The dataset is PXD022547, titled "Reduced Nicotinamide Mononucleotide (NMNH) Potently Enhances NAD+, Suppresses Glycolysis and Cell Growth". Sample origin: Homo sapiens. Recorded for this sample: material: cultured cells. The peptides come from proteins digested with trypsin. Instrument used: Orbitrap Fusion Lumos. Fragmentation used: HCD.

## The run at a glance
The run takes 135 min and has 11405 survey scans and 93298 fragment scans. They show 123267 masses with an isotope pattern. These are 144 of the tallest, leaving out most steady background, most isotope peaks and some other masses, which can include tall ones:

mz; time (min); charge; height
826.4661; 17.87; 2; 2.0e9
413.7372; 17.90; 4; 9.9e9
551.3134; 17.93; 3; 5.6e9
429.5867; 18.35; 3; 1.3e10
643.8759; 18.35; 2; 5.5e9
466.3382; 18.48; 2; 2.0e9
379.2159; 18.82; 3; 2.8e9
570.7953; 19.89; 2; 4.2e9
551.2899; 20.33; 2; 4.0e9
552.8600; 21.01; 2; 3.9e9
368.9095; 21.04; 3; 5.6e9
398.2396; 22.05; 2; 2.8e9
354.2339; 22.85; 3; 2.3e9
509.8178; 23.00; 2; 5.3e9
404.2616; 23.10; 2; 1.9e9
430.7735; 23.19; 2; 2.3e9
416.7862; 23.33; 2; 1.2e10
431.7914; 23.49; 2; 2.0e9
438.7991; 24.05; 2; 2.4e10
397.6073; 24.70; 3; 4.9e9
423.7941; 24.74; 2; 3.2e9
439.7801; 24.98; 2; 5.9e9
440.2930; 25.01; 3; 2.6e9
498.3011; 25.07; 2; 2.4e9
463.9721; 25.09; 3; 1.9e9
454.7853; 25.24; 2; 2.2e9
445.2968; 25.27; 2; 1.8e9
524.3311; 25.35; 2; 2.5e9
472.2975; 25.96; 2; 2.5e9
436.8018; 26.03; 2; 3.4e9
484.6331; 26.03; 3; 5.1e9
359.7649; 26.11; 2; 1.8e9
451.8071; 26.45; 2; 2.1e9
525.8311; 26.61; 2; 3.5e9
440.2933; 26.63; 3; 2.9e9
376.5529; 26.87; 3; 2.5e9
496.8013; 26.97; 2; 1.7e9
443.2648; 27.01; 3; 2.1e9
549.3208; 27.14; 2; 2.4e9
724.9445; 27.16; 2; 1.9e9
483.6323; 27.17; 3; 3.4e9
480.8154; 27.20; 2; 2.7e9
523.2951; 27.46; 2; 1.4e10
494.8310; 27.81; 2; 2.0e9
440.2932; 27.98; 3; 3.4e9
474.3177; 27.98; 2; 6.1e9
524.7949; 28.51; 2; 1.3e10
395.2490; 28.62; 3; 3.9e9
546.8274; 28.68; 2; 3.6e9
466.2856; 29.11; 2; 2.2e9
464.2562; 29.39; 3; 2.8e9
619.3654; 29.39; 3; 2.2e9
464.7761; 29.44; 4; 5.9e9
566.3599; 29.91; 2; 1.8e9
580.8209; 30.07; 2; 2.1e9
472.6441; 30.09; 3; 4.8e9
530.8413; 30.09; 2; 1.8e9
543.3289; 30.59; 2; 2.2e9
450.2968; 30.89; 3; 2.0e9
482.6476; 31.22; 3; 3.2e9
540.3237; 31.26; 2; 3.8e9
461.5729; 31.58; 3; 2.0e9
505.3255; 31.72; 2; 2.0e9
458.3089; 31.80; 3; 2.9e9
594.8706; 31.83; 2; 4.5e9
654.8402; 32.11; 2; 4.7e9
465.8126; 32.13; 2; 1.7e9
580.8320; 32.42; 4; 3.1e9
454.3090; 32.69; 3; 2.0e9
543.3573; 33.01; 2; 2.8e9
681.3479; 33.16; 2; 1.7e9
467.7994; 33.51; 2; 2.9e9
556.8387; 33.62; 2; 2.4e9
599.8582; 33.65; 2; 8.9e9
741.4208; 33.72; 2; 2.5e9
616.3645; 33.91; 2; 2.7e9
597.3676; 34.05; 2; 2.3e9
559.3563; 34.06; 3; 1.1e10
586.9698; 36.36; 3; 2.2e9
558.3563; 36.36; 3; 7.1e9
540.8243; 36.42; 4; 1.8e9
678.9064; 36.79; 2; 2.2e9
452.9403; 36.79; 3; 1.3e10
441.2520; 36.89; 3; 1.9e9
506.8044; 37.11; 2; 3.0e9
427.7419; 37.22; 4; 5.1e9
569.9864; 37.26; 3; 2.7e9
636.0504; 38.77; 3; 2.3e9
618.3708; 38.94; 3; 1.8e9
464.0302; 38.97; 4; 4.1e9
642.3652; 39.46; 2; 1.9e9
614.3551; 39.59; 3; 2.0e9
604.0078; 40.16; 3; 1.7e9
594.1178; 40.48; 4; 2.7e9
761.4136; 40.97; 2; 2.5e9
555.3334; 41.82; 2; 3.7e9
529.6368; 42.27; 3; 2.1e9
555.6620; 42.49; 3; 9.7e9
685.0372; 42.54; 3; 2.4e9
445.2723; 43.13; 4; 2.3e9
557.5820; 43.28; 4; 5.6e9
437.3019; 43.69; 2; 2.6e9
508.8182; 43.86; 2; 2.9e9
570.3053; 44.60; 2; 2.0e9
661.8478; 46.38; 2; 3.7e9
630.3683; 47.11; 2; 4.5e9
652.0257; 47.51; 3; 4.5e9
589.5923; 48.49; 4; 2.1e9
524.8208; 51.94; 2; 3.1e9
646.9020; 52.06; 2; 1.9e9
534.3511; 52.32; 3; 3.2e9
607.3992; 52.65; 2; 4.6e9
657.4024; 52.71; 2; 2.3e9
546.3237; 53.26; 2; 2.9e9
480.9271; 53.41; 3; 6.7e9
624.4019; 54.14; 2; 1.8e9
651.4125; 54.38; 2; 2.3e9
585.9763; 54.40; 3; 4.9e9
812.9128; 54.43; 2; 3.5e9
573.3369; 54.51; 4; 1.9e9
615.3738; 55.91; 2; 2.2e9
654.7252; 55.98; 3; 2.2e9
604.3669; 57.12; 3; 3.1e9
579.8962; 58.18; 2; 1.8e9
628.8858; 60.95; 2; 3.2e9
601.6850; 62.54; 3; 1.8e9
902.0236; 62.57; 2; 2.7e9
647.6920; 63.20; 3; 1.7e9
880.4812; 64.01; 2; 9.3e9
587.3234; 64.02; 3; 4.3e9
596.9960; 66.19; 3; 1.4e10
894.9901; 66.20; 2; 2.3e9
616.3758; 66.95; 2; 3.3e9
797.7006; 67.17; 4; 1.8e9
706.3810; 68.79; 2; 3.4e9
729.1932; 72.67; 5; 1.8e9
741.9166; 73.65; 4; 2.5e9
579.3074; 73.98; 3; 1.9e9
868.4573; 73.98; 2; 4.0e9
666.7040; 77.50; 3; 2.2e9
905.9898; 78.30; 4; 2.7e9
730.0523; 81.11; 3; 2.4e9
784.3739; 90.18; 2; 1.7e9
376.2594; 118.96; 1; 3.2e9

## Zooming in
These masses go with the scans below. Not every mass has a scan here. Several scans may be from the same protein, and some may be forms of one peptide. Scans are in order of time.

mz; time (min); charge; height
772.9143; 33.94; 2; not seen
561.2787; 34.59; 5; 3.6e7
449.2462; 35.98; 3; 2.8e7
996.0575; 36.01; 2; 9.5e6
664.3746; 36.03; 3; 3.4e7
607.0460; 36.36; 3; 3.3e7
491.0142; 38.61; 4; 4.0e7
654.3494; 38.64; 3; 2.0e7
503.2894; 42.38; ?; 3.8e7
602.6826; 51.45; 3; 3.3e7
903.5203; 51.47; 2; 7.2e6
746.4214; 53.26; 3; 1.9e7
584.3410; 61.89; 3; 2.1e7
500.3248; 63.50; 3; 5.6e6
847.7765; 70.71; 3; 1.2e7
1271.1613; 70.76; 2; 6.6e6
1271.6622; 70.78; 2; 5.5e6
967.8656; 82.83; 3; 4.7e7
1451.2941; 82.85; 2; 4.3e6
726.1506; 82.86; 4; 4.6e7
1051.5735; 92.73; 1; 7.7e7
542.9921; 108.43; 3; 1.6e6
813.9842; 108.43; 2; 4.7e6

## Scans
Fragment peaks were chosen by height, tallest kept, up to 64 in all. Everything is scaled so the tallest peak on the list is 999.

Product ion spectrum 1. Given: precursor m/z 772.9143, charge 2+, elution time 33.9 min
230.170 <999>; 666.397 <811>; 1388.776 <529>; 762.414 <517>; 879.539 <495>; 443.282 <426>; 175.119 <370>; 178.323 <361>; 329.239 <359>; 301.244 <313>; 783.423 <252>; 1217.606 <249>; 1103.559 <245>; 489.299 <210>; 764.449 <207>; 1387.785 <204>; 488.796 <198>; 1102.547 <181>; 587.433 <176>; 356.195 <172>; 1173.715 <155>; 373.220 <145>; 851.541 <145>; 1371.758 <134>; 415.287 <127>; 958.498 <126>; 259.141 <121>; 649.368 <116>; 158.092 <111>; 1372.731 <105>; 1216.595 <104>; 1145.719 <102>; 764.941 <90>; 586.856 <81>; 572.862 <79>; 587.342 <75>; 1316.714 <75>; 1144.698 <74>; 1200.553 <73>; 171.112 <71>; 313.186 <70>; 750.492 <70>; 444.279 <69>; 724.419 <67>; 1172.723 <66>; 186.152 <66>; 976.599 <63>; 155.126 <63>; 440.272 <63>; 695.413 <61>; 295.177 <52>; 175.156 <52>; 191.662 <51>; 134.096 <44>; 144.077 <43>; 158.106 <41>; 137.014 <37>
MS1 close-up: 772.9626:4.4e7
Call: [TMT6plex]-VNPQDGTNTLTR - 0.90
Assignments: y1-NH3 = 158.092, y1 = 175.119, whole tag = 230.170, y2-NH3 = 259.141, a1 = 301.244, b1 = 329.239, a2 = 415.287, b2 = 443.282, y7 = 762.414, b5 = 783.423, y10 = 1102.547, y10 isotope = 1103.559, y11 = 1216.595

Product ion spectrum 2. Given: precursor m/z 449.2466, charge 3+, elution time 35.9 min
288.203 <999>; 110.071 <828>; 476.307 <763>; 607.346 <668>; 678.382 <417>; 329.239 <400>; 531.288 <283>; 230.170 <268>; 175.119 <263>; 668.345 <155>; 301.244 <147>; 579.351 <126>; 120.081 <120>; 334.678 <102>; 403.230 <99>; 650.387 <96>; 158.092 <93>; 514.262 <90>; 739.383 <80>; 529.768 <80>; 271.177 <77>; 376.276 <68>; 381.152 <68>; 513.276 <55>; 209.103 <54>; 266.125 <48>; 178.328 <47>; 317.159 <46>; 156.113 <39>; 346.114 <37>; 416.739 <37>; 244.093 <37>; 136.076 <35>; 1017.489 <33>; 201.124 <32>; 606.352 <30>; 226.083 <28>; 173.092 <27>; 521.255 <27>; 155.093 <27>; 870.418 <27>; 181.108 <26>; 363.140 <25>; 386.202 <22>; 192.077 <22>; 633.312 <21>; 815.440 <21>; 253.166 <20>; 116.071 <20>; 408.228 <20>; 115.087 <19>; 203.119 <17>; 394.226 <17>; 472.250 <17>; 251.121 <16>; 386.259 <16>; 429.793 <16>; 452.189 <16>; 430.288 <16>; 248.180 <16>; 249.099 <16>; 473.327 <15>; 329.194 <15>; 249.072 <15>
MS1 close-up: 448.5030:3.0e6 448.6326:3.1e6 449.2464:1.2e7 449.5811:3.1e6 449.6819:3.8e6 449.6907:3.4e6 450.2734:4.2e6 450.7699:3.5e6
Call: [TMT6plex]-VFMAHQDLR - 0.99
Assignments: H immonium = 110.071, F immonium = 120.081, y1-NH3 = 158.092, y1 = 175.119, internal AH-CO = 181.108, internal AH = 209.103, whole tag = 230.170, internal QD = 244.093, internal HQ = 266.125, y2-NH3 = 271.177, y2 = 288.203, a1 = 301.244, b1 = 329.239, y5++ = 334.678, internal HQD = 381.152, y3-NH3 = 386.202, y3 = 403.230, b5++ = 408.228, internal AHQD = 452.189, b6++ = 472.250, b2 = 476.307, y4-H2O = 513.276, y4-NH3 = 514.262, b7-NH3++ = 521.255, b7++ = 529.768, y4 = 531.288, a3 = 579.351, b3 = 607.346, a4 = 650.387, y5 = 668.345, b4 = 678.382, y6 = 739.383, b5 = 815.440, y7 = 870.418, y8 = 1017.489

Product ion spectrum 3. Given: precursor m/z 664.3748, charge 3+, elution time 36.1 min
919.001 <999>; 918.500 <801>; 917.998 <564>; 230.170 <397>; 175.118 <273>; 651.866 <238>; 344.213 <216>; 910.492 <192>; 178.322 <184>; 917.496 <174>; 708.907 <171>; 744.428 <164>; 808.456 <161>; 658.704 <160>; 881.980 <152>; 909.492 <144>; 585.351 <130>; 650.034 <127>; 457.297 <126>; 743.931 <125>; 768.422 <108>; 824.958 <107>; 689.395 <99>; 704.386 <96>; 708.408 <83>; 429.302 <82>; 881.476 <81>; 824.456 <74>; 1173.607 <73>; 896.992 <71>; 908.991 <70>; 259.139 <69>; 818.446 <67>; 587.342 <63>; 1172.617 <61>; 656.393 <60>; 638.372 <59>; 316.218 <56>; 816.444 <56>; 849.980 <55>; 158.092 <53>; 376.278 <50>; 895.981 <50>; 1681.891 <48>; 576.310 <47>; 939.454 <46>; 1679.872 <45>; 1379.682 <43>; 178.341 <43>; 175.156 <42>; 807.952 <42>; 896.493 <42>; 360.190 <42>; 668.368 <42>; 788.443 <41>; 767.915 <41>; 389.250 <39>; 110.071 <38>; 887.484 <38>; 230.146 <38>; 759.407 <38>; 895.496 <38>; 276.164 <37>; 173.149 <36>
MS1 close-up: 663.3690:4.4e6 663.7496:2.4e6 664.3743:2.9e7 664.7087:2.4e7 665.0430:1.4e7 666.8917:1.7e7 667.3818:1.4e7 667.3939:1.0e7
Call: [TMT6plex]-NIQAC[Carbamidomethyl]K[TMT6plex]ELAQTTR - 0.99
Assignments: y1-NH3 = 158.092, y1 = 175.118, whole tag = 230.170, y2-NH3 = 259.139, y2 = 276.164, a1 = 316.218, b1 = 344.213, y3-NH3 = 360.190, a2 = 429.302, b2 = 457.297, y5 = 576.310, b3 = 585.351, b6++ = 587.342, b7++ = 651.866, b4 = 656.393, precursor-NH3+++ = 658.704, y9++ = 668.368, y6 = 689.395, b8++ = 708.408, b9++ = 743.931, b9++ isotope = 744.428, y11-NH3++ = 759.407, y11++ = 767.915, b10++ = 807.952, y12++ = 824.456, y12++ isotope = 824.958

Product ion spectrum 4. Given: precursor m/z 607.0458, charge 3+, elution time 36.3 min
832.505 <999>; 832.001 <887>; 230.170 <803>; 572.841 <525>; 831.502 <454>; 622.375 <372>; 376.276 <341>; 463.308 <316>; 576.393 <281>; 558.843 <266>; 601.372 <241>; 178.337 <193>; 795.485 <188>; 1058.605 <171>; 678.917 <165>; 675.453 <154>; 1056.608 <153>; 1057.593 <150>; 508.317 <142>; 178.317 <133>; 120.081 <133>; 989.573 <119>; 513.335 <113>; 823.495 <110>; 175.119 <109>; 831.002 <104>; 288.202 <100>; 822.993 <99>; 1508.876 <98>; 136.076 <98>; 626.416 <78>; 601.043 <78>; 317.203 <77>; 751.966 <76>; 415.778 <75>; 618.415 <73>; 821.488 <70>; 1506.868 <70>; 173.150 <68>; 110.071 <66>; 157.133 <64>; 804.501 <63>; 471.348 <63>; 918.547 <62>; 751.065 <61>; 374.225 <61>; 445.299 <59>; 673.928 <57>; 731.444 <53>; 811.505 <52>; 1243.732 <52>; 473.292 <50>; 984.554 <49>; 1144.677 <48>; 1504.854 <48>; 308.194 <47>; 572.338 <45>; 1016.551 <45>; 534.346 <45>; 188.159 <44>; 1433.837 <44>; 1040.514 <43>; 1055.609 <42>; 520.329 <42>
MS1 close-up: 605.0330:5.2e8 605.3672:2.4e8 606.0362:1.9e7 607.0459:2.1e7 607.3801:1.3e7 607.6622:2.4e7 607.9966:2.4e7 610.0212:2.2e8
Call: [TMT6plex]-SGVK[TMT6plex]ANEVISK[TMT6plex] - 0.99
Assignments: whole tag = 230.170, b1 = 317.203, b2 = 374.225, y1 = 376.276, b4++ = 415.778, a3 = 445.299, y2 = 463.308, b3 = 473.292, b6++ = 508.317, b7++ = 572.841, y3 = 576.393, precursor-H2O+++ = 601.043, precursor-NH3+++ = 601.372, b8++ = 622.375, y8++ = 673.928, y4 = 675.453, b9++ = 678.917, y10++ = 751.966, y5 = 804.501, y6 = 918.547, y7 = 989.573, b7 = 1144.677, b8 = 1243.732

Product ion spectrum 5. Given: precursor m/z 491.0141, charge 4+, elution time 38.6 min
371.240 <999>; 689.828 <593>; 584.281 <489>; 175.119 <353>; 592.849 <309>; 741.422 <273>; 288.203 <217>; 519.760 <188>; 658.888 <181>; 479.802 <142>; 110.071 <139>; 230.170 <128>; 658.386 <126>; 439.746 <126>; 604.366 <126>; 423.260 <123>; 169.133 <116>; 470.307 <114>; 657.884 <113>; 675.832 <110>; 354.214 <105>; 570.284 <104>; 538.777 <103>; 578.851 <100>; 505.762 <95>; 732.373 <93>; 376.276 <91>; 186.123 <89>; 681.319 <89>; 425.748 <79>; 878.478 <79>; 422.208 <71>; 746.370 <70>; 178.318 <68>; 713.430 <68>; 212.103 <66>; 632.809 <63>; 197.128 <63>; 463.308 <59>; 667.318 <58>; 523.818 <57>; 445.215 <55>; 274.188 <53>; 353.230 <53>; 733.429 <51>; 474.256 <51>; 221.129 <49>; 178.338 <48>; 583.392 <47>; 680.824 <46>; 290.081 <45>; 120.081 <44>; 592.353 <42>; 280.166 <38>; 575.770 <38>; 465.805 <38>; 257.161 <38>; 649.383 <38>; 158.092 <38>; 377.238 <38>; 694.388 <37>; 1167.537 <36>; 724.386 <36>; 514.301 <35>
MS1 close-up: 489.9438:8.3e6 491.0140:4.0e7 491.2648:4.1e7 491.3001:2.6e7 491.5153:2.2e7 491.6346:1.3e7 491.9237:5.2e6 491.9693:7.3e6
Call: [TMT6plex]-FINHHC[Carbamidomethyl]EPNLVPVR - 0.99
Assignments: H immonium = 110.071, F immonium = 120.081, y1-NH3 = 158.092, internal VP-CO = 169.133, y1 = 175.119, y3++ = 186.123, internal VP = 197.128, internal PN = 212.103, whole tag = 230.170, y2-NH3 = 257.161, y2 = 274.188, internal C[Carbamidomethyl]E = 290.081, y3-H2O = 353.230, y3-NH3 = 354.214, y3 = 371.240, b1 = 377.238, b8+++ = 422.208, b5++ = 439.746, y4 = 470.307, b6++ = 519.760, b7-NH3++ = 575.770, y5 = 583.392, b7++ = 584.281, b3 = 604.366, b8++ = 632.809, b9-H2O++ = 680.824, b9-NH3++ = 681.319, b9++ = 689.828, a4 = 713.430, b4 = 741.422, b10++ = 746.370, b5 = 878.478

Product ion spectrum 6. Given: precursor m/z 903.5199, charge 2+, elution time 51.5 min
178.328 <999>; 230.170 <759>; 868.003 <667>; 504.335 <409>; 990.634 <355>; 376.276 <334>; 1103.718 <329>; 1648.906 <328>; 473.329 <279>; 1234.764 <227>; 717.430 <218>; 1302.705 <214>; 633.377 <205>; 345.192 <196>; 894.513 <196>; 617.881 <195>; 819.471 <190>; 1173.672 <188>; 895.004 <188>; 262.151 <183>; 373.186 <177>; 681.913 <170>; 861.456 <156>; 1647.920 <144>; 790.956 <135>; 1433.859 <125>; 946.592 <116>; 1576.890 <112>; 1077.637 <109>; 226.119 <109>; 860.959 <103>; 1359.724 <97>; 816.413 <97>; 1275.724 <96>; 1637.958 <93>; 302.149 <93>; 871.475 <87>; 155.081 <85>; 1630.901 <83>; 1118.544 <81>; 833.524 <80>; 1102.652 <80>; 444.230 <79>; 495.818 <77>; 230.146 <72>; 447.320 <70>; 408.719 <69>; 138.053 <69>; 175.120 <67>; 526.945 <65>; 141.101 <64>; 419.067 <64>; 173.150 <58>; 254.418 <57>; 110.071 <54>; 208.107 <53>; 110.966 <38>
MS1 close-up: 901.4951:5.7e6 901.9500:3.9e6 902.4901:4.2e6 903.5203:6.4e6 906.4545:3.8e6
Call: APGFAQMLK[TMT6plex]EGAK[TMT6plex] - 0.99
Assignments: a2 = 141.101, internal PG = 155.081, b3-H2O = 208.107, b3 = 226.119, whole tag = 230.170, internal PGF = 302.149, a4 = 345.192, b4 = 373.186, y1 = 376.276, b5 = 444.230, y2 = 447.320, y3 = 504.335, y7++ = 617.881, y4 = 633.377, y8++ = 681.913, y9++ = 717.430, y10++ = 790.956, b8 = 816.413, y11++ = 819.471, y12++ = 868.003, precursor-H2O++ = 894.513, precursor-NH3++ = 895.004, y5 = 990.634, y6 = 1103.718, b9 = 1173.672, y7 = 1234.764, b10 = 1302.705, b11 = 1359.724, y9 = 1433.859, y11 = 1637.958

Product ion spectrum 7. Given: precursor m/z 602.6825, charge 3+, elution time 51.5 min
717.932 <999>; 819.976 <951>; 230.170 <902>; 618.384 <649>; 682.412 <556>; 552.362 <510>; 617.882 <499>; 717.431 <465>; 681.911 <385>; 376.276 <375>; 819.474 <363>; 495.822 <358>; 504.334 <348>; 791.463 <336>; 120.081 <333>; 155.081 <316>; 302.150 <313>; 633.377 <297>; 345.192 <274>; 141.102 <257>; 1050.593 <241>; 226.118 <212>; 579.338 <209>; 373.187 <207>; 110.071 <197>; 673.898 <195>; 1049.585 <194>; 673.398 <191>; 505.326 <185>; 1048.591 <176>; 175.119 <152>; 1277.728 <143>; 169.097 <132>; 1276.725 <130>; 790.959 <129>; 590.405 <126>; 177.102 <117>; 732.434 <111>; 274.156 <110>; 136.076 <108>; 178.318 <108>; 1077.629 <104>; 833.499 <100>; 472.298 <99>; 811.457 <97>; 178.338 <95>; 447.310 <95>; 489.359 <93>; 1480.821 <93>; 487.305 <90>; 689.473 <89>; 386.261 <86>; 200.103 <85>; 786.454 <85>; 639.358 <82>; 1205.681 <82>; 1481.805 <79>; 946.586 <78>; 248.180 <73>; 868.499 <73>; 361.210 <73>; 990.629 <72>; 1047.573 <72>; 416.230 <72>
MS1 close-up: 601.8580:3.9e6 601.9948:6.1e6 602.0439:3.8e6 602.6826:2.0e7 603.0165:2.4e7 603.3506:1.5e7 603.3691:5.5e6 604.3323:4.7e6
The same neutral mass as scan 6, at another charge and at about the same time. Shared peaks include that scan's y3, y4, y5, y7++, y8++, y9++, y10++ and y11++.
Call: APGFAQMLK[TMT6plex]EGAK[TMT6plex] - 0.99
Assignments: F immonium = 120.081, a2 = 141.102, b2 = 169.097, b3 = 226.118, whole tag = 230.170, internal PGF = 302.150, a4 = 345.192, b4 = 373.187, y1 = 376.276, y2 = 447.310, y3-NH3 = 487.305, y5++ = 495.822, y3 = 504.334, y6++ = 552.362, y7++ = 617.882, y7++ isotope = 618.384, y4 = 633.377, y8-NH3++ = 673.398, y8-NH3++ isotope = 673.898, y8++ = 681.911, y8++ isotope = 682.412, y9++ = 717.431, y10++ = 790.959, y11++ = 819.474, y5 = 990.629

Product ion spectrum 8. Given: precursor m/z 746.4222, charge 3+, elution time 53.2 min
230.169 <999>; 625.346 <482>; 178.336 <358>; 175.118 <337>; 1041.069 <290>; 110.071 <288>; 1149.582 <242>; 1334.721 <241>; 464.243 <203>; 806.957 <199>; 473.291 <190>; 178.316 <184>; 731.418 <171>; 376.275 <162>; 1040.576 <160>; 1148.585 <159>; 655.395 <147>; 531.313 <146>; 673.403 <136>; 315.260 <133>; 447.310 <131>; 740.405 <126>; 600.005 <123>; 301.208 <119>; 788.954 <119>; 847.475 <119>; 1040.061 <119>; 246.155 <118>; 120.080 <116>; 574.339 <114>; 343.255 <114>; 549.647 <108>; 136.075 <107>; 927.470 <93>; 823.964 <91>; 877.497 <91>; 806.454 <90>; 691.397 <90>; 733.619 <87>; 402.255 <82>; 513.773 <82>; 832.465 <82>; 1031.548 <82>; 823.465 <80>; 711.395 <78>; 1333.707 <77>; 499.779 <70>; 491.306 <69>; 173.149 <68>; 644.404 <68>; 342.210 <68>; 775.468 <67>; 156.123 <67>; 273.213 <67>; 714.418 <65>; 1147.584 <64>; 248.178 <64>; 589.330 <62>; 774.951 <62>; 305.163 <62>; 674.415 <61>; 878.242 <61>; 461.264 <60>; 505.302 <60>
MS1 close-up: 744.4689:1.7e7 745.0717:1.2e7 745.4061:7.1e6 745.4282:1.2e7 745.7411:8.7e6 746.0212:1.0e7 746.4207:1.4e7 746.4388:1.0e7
Call: [TMT6plex]-ATATHTDVLK[TMT6plex]DGFVFR picked at isotope +1 - 0.99
Assignments: H immonium = 110.071, F immonium = 120.080, y1 = 175.118, whole tag = 230.169, a1 = 273.213, b1 = 301.208, y2-NH3 = 305.163, b2 = 402.255, b7++ = 464.243, b3 = 473.291, b8++ = 513.773, b4 = 574.339, y5 = 625.346, y9++ = 655.395, b5 = 711.395, precursor-NH3+++ = 740.405, b11++ = 806.454, b11++ isotope = 806.957, b7 = 927.470

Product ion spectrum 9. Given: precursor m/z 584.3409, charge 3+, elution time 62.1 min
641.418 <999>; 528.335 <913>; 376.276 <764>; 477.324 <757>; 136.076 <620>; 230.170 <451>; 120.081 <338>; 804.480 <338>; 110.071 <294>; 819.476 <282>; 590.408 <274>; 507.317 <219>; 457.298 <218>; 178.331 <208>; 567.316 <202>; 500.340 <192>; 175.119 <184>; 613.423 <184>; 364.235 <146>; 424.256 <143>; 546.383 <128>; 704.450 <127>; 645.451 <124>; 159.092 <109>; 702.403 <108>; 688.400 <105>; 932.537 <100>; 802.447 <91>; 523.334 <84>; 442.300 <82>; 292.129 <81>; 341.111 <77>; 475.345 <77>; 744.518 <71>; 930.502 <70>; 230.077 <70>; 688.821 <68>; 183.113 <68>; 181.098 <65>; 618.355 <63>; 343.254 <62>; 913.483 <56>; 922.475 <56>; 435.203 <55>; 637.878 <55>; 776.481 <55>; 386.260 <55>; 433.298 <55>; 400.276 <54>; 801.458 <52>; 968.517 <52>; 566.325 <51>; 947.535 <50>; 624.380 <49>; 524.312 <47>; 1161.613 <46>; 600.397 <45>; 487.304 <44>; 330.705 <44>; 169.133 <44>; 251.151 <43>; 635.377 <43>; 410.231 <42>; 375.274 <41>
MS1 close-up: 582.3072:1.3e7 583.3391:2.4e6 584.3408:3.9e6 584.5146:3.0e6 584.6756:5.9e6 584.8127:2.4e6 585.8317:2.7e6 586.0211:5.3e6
Call: unidentified

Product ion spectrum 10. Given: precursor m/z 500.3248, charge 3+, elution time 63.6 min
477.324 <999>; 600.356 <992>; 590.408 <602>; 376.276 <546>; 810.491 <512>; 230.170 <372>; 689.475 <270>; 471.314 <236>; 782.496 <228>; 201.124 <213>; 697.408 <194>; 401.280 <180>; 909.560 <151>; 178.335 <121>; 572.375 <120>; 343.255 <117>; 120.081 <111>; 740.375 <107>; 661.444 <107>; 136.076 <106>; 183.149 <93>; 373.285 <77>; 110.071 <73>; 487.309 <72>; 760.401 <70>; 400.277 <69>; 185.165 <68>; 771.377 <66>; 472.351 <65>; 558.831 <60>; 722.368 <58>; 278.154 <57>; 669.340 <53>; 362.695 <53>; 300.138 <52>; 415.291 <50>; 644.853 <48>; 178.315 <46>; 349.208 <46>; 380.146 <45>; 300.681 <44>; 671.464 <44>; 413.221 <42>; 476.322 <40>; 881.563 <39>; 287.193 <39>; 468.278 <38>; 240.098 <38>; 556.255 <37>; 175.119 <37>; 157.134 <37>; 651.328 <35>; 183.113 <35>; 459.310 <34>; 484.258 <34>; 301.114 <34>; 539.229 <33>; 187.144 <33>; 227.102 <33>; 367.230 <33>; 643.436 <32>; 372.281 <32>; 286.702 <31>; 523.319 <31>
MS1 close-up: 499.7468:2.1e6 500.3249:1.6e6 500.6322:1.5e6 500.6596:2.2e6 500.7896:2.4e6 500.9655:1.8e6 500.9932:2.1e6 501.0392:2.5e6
Call: [TMT6plex]-LQEPIVLTK[TMT6plex] - 0.99
Assignments: internal EP = 227.102, whole tag = 230.170, y3-H2O++ = 286.702, y3-NH3++ = 287.193, b1 = 343.255, y1 = 376.276, y2-H2O = 459.310, b2 = 471.314, y2 = 477.324, y3 = 590.408, b3 = 600.356, y4-H2O = 671.464, y4 = 689.475, b4 = 697.408, a5 = 782.496, b5 = 810.491, a6 = 881.563, b6 = 909.560

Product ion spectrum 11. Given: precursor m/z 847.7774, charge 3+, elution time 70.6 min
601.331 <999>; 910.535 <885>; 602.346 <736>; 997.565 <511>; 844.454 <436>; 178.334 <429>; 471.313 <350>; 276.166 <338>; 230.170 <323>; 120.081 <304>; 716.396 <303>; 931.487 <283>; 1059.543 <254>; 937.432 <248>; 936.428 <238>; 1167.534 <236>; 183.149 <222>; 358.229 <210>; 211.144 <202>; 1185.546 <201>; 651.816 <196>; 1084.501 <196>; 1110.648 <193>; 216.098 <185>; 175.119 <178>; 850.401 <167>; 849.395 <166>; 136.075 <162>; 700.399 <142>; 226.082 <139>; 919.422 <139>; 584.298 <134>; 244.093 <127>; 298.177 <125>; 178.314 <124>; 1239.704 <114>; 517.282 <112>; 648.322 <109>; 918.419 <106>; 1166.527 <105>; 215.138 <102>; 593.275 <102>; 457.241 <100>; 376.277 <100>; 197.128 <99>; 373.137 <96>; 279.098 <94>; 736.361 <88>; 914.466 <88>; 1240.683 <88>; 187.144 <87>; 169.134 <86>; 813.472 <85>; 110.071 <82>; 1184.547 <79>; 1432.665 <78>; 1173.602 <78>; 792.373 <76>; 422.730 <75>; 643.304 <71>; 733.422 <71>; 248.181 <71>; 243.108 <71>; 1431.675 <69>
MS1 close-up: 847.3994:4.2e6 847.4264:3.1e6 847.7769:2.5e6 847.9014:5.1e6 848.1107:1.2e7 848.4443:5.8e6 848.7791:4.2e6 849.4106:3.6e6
Call: [TMT6plex]-QLMNQSQNEELSPLVPVETR - 0.99
Assignments: internal VP-CO = 169.134, y1 = 175.119, internal PL-CO = 183.149, internal VP = 197.128, internal PL = 211.144, internal QS = 216.098, internal NE-H2O = 226.082, whole tag = 230.170, internal NQ = 243.108, internal NE = 244.093, y2 = 276.166, internal LSP = 298.177, b1 = 358.229, internal NEE = 373.137, b2 = 471.313, y5-NH3 = 584.298, y5 = 601.331, y6 = 700.399, b4 = 716.396, b5 = 844.454, y8 = 910.535, b6-NH3 = 914.466, b6 = 931.487, y9 = 997.565, b7 = 1059.543, y10 = 1110.648, y11 = 1239.704, b10 = 1431.675

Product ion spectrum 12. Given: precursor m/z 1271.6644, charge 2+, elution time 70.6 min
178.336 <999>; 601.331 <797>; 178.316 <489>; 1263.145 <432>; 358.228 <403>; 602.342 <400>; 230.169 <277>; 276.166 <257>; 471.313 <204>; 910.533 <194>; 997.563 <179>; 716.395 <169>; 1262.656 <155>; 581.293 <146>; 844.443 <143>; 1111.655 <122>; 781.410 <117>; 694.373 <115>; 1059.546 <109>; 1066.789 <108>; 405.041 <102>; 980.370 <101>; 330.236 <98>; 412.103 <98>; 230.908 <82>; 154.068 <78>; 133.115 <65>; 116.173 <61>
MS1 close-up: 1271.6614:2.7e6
Call: [TMT6plex]-QLMNQSQNEELSPLVPVETR picked at isotope +1 - 0.99
Assignments: whole tag = 230.169, y2 = 276.166, a1 = 330.236, b1 = 358.228, b2 = 471.313, y5 = 601.331, b4 = 716.395, b5 = 844.443, y8 = 910.533, y9 = 997.563, b7 = 1059.546, precursor-NH3++ = 1262.656

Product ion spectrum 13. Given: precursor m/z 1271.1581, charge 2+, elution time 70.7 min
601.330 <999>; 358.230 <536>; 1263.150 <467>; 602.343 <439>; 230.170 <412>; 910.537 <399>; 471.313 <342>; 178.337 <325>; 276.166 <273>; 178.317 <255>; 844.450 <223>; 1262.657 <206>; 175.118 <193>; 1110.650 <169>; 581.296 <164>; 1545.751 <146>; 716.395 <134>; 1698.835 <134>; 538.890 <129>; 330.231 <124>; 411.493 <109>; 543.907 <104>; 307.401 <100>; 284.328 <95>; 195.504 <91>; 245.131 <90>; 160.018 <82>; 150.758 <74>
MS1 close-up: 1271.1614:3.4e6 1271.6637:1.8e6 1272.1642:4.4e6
The same neutral mass as scan 11, in a different charge state and at about the same time. Recurring here: scan 11's b2, b4, b5, y1, y2, y5, y8 and y10.
Call: [TMT6plex]-QLMNQSQNEELSPLVPVETR - 0.99
Assignments: y1 = 175.118, whole tag = 230.170, internal LM = 245.131, y2 = 276.166, a1 = 330.231, b1 = 358.230, b2 = 471.313, y5 = 601.330, b3 = 602.343, b4 = 716.395, b5 = 844.450, y8 = 910.537, y10 = 1110.650, precursor-NH3++ = 1262.657, precursor-NH3++ isotope = 1263.150

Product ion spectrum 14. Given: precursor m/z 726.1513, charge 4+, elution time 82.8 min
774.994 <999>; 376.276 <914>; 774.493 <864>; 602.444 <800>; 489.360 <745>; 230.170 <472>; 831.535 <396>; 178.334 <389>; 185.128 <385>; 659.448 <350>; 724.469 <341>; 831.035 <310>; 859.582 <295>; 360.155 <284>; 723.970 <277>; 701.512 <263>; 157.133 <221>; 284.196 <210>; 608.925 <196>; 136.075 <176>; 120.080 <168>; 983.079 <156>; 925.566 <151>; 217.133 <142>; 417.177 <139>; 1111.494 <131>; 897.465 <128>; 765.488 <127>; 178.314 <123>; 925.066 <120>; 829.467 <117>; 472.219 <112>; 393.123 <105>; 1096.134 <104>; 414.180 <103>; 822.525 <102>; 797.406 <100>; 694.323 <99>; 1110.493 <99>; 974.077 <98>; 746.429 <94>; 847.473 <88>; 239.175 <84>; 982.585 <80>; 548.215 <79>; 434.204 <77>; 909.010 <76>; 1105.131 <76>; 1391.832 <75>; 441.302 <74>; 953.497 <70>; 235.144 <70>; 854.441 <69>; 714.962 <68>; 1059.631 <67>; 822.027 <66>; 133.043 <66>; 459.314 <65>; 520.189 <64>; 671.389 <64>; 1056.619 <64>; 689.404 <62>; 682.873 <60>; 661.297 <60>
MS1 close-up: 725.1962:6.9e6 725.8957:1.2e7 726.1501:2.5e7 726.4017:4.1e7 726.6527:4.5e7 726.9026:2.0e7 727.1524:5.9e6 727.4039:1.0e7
Call: IAVYSC[Carbamidomethyl]PFDGMITETK[TMT6plex]GTVLIK[TMT6plex] - 0.99
Assignments: F immonium = 120.080, C(cam) immonium = 133.043, Y immonium = 136.075, a2 = 157.133, b2 = 185.128, whole tag = 230.170, b3 = 284.196, internal PFD = 360.155, y1 = 376.276, internal PFDG = 417.177, internal TK[TMT6plex]-H2O = 441.302, internal TK[TMT6plex] = 459.314, y2 = 489.360, internal C[Carbamidomethyl]PFD = 520.189, internal PFDGM = 548.215, y3 = 602.444, y7++ = 608.925, y8++ = 659.448, internal PFDGMI = 661.297, internal TETK[TMT6plex] = 689.404, b6 = 694.323, y4 = 701.512, y9-H2O++ = 714.962, y9++ = 723.970, y9++ isotope = 724.469, y10-H2O++ = 765.488, y10++ = 774.493, y10++ isotope = 774.994, y11-H2O++ = 822.027, y11-NH3++ = 822.525, y11++ = 831.035, y11++ isotope = 831.535, y6 = 859.582, y13++ = 925.066, y13++ isotope = 925.566, y14++ = 982.585, y14++ isotope = 983.079, y16-NH3++ = 1096.134, b10 = 1110.493, b10 isotope = 1111.494

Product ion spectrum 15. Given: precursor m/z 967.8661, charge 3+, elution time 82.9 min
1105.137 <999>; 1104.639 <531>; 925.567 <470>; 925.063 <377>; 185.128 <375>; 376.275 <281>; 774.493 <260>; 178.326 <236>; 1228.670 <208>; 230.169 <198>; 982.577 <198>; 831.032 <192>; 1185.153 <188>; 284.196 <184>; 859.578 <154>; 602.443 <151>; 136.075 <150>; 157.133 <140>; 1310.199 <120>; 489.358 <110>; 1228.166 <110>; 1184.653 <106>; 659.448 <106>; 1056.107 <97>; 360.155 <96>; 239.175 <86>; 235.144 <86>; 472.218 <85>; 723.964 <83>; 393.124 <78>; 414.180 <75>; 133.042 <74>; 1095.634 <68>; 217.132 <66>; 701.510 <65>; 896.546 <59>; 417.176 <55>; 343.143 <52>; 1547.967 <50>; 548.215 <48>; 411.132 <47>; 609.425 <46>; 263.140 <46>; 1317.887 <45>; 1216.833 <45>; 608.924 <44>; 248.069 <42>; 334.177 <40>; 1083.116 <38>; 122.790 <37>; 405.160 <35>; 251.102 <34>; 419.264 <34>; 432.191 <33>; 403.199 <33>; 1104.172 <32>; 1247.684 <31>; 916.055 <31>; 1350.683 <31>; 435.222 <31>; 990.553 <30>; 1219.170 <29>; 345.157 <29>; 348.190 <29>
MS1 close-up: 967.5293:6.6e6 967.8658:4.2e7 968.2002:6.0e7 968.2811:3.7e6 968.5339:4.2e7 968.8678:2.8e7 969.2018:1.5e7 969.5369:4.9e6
The same neutral mass as scan 14, in a different charge state and at about the same time. Shared peaks include that scan's y6, y7++, y8++, y9++, y10++, y11++, y13++ and y14++.
Call: IAVYSC[Carbamidomethyl]PFDGMITETK[TMT6plex]GTVLIK[TMT6plex] - 0.99
Assignments: C(cam) immonium = 133.042, Y immonium = 136.075, a2 = 157.133, b2 = 185.128, whole tag = 230.169, internal VY-CO = 235.144, internal SC[Carbamidomethyl] = 248.069, internal YS = 251.102, internal VY = 263.140, b3 = 284.196, internal AVY = 334.177, internal PFD = 360.155, y1 = 376.275, internal YSC[Carbamidomethyl]-H2O = 393.124, internal GMIT = 403.199, internal C[Carbamidomethyl]PF = 405.160, internal YSC[Carbamidomethyl] = 411.132, internal PFDG = 417.176, y2 = 489.358, internal PFDGM = 548.215, y3 = 602.443, y7++ = 608.924, y7++ isotope = 609.425, y8++ = 659.448, y4 = 701.510, y9++ = 723.964, y10++ = 774.493, y11++ = 831.032, y6 = 859.578, y12++ = 896.546, y13-H2O++ = 916.055, y13++ = 925.063, y13++ isotope = 925.567, y14++ = 982.577, y15++ = 1056.107, y16-H2O++ = 1095.634, y16++ = 1104.639, y16++ isotope = 1105.137, y17++ = 1184.653, y17++ isotope = 1185.153, y7 = 1216.833, y18-H2O++ = 1219.170, y18++ = 1228.166, y18++ isotope = 1228.670, y8 = 1317.887, y10 = 1547.967

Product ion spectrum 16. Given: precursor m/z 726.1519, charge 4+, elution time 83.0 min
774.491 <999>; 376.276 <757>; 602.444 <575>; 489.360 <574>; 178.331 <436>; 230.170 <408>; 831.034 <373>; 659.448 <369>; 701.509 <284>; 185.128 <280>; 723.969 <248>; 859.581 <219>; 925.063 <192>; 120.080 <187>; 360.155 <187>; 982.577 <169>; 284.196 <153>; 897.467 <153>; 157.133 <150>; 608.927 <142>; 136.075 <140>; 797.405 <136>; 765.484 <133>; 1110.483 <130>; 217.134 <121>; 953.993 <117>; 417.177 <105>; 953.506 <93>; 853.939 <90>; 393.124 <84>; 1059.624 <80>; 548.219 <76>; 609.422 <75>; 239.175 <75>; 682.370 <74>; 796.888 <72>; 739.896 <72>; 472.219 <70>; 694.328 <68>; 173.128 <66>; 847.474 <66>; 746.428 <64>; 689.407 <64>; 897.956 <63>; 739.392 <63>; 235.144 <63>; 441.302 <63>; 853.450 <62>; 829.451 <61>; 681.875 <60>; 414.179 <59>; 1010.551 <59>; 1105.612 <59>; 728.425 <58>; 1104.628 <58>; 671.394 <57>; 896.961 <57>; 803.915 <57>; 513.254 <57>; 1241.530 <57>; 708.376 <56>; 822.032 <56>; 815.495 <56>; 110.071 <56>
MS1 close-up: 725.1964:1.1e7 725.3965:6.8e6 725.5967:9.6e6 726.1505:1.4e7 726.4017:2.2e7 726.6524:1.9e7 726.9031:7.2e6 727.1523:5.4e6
Same neutral mass as scan 15, at another charge and at about the same time. The peaks in common include scan 15's y6, y7++, y8++, y9++, y10++, y11++, y13++ and y14++.
Call: IAVYSC[Carbamidomethyl]PFDGMITETK[TMT6plex]GTVLIK[TMT6plex] - 0.99
Assignments: F immonium = 120.080, Y immonium = 136.075, a2 = 157.133, b2 = 185.128, whole tag = 230.170, b3 = 284.196, internal PFD = 360.155, y1 = 376.276, internal PFDG = 417.177, y2 = 489.360, internal PFDGM = 548.219, y3 = 602.444, y7++ = 608.927, y8++ = 659.448, internal TETK[TMT6plex] = 689.407, b6 = 694.328, y4 = 701.509, y9++ = 723.969, y10-H2O++ = 765.484, y10++ = 774.491, y11-H2O++ = 822.032, y11++ = 831.034, y6 = 859.581, y13++ = 925.063, y14++ = 982.577, b10 = 1110.483, b11 = 1241.530

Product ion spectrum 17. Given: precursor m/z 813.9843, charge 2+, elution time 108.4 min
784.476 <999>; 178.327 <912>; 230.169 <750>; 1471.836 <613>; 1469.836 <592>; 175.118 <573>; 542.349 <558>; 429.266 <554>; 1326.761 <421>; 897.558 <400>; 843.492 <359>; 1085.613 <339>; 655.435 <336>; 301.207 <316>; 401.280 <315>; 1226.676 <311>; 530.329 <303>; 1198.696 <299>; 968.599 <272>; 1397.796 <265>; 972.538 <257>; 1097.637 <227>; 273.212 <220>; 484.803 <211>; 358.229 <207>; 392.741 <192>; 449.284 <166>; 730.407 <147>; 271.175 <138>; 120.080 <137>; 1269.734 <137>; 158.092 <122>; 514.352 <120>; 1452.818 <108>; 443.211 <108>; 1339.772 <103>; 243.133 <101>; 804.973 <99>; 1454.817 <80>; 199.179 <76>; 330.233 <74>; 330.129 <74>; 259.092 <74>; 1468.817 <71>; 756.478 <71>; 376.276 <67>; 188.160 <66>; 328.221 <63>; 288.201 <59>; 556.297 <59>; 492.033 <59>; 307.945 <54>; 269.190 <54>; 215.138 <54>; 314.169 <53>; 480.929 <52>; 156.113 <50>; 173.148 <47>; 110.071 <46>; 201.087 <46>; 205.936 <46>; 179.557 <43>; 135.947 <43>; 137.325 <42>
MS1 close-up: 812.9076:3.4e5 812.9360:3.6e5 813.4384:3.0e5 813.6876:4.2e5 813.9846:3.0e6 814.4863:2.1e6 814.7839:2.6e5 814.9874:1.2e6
Call: [TMT6plex]-AGALLELAEELLR - 0.99
Assignments: y1-NH3 = 158.092, y1 = 175.118, internal AE = 201.087, internal LE-CO = 215.138, whole tag = 230.169, internal LE = 243.133, internal EE = 259.092, y2-NH3 = 271.175, a1 = 273.212, y2 = 288.201, b1 = 301.207, internal ELA = 314.169, internal AEE = 330.129, a2 = 330.233, b2 = 358.229, b3 = 429.266, internal ELAE = 443.211, a4 = 514.352, y4 = 530.329, b4 = 542.349, b5 = 655.435, y6 = 730.407, a6 = 756.478, b6 = 784.476, precursor-H2O++ = 804.973, y7 = 843.492, b7 = 897.558, b8 = 968.599, y8 = 972.538, y9 = 1085.613, b9 = 1097.637, y10 = 1198.696, b10 = 1226.676, y11 = 1269.734, y12 = 1326.761, b11 = 1339.772

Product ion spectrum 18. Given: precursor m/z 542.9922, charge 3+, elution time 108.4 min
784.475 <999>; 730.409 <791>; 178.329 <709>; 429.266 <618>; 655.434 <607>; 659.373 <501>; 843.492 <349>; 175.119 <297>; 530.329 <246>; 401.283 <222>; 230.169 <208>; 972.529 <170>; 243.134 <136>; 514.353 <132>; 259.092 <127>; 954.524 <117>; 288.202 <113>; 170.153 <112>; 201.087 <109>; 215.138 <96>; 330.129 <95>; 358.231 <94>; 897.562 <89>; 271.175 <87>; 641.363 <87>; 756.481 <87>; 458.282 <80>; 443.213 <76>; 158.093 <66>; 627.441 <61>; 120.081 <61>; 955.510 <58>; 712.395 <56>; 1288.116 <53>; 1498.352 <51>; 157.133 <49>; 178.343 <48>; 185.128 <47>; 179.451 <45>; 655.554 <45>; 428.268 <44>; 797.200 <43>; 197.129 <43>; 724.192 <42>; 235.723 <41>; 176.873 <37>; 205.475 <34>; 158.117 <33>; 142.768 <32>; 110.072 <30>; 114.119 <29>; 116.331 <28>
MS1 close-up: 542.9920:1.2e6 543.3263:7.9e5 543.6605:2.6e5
The same neutral mass as scan 17, at another charge and at about the same time. Recurring here: scan 17's b6, b7, y1, y2, y4, y6, y7 and y8.
Call: [TMT6plex]-AGALLELAEELLR - 0.99
Assignments: internal AL-CO = 157.133, y1-NH3 = 158.093, y1 = 175.119, internal AL = 185.128, internal AE = 201.087, internal LE-CO = 215.138, whole tag = 230.169, internal LE = 243.134, internal EE = 259.092, y2-NH3 = 271.175, y2 = 288.202, internal AEE = 330.129, b2 = 358.231, y3 = 401.283, b3 = 429.266, internal ELAE = 443.213, y4 = 530.329, a5 = 627.441, y5-H2O = 641.363, b5 = 655.434, y5 = 659.373, y6-H2O = 712.395, y6 = 730.409, a6 = 756.481, b6 = 784.475, y7 = 843.492, b7 = 897.562, y8-H2O = 954.524, y8-NH3 = 955.510, y8 = 972.529

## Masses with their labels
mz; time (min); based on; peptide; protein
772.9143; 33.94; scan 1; [TMT6plex]-VNPQDGTNTLTR; EHMT1
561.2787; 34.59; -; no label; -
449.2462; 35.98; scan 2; [TMT6plex]-VFMAHQDLR; EHMT1
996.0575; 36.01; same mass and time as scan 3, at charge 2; [TMT6plex]-NIQAC[Carbamidomethyl]K[TMT6plex]ELAQTTR; CCT8
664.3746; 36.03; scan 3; [TMT6plex]-NIQAC[Carbamidomethyl]K[TMT6plex]ELAQTTR; CCT8
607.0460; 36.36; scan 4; [TMT6plex]-SGVK[TMT6plex]ANEVISK[TMT6plex]; CCT8
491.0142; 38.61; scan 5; [TMT6plex]-FINHHC[Carbamidomethyl]EPNLVPVR; EHMT1
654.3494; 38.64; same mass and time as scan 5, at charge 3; [TMT6plex]-FINHHC[Carbamidomethyl]EPNLVPVR; EHMT1
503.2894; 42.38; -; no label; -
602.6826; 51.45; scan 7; APGFAQMLK[TMT6plex]EGAK[TMT6plex]; CCT8
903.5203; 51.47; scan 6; APGFAQMLK[TMT6plex]EGAK[TMT6plex]; CCT8
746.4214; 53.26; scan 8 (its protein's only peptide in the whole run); [TMT6plex]-ATATHTDVLK[TMT6plex]DGFVFR picked at isotope +1; NOL6 (rests on one peptide)
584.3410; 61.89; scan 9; no label; -
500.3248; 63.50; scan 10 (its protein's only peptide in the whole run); [TMT6plex]-LQEPIVLTK[TMT6plex]; ARHGAP12 (rests on one peptide)
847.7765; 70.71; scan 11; [TMT6plex]-QLMNQSQNEELSPLVPVETR; CEP97
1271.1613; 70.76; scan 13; [TMT6plex]-QLMNQSQNEELSPLVPVETR; CEP97
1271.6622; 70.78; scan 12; [TMT6plex]-QLMNQSQNEELSPLVPVETR picked at isotope +1; CEP97
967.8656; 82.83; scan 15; IAVYSC[Carbamidomethyl]PFDGMITETK[TMT6plex]GTVLIK[TMT6plex]; CCT8
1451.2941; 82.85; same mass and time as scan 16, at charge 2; IAVYSC[Carbamidomethyl]PFDGMITETK[TMT6plex]GTVLIK[TMT6plex]; CCT8
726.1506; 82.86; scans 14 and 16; IAVYSC[Carbamidomethyl]PFDGMITETK[TMT6plex]GTVLIK[TMT6plex]; CCT8
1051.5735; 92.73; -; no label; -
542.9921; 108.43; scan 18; [TMT6plex]-AGALLELAEELLR; CCT8
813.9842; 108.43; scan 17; [TMT6plex]-AGALLELAEELLR; CCT8

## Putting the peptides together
- Scans 1, 2 and 5: 3 peptides of Histone-lysine N-methyltransferase EHMT1 (EHMT1, Q9H9B1). These scans cover residues 79-90 and 1198-1220 of its 1298 residues.
- Scans 3, 4, 6, 7, 14, 15, 16, 17 and 18: 5 peptides of T-complex protein 1 subunit theta (CCT8, P50990). These scans cover residues 8-20, 32-44, 108-120, 239-260 and 456-466 of its 548 residues.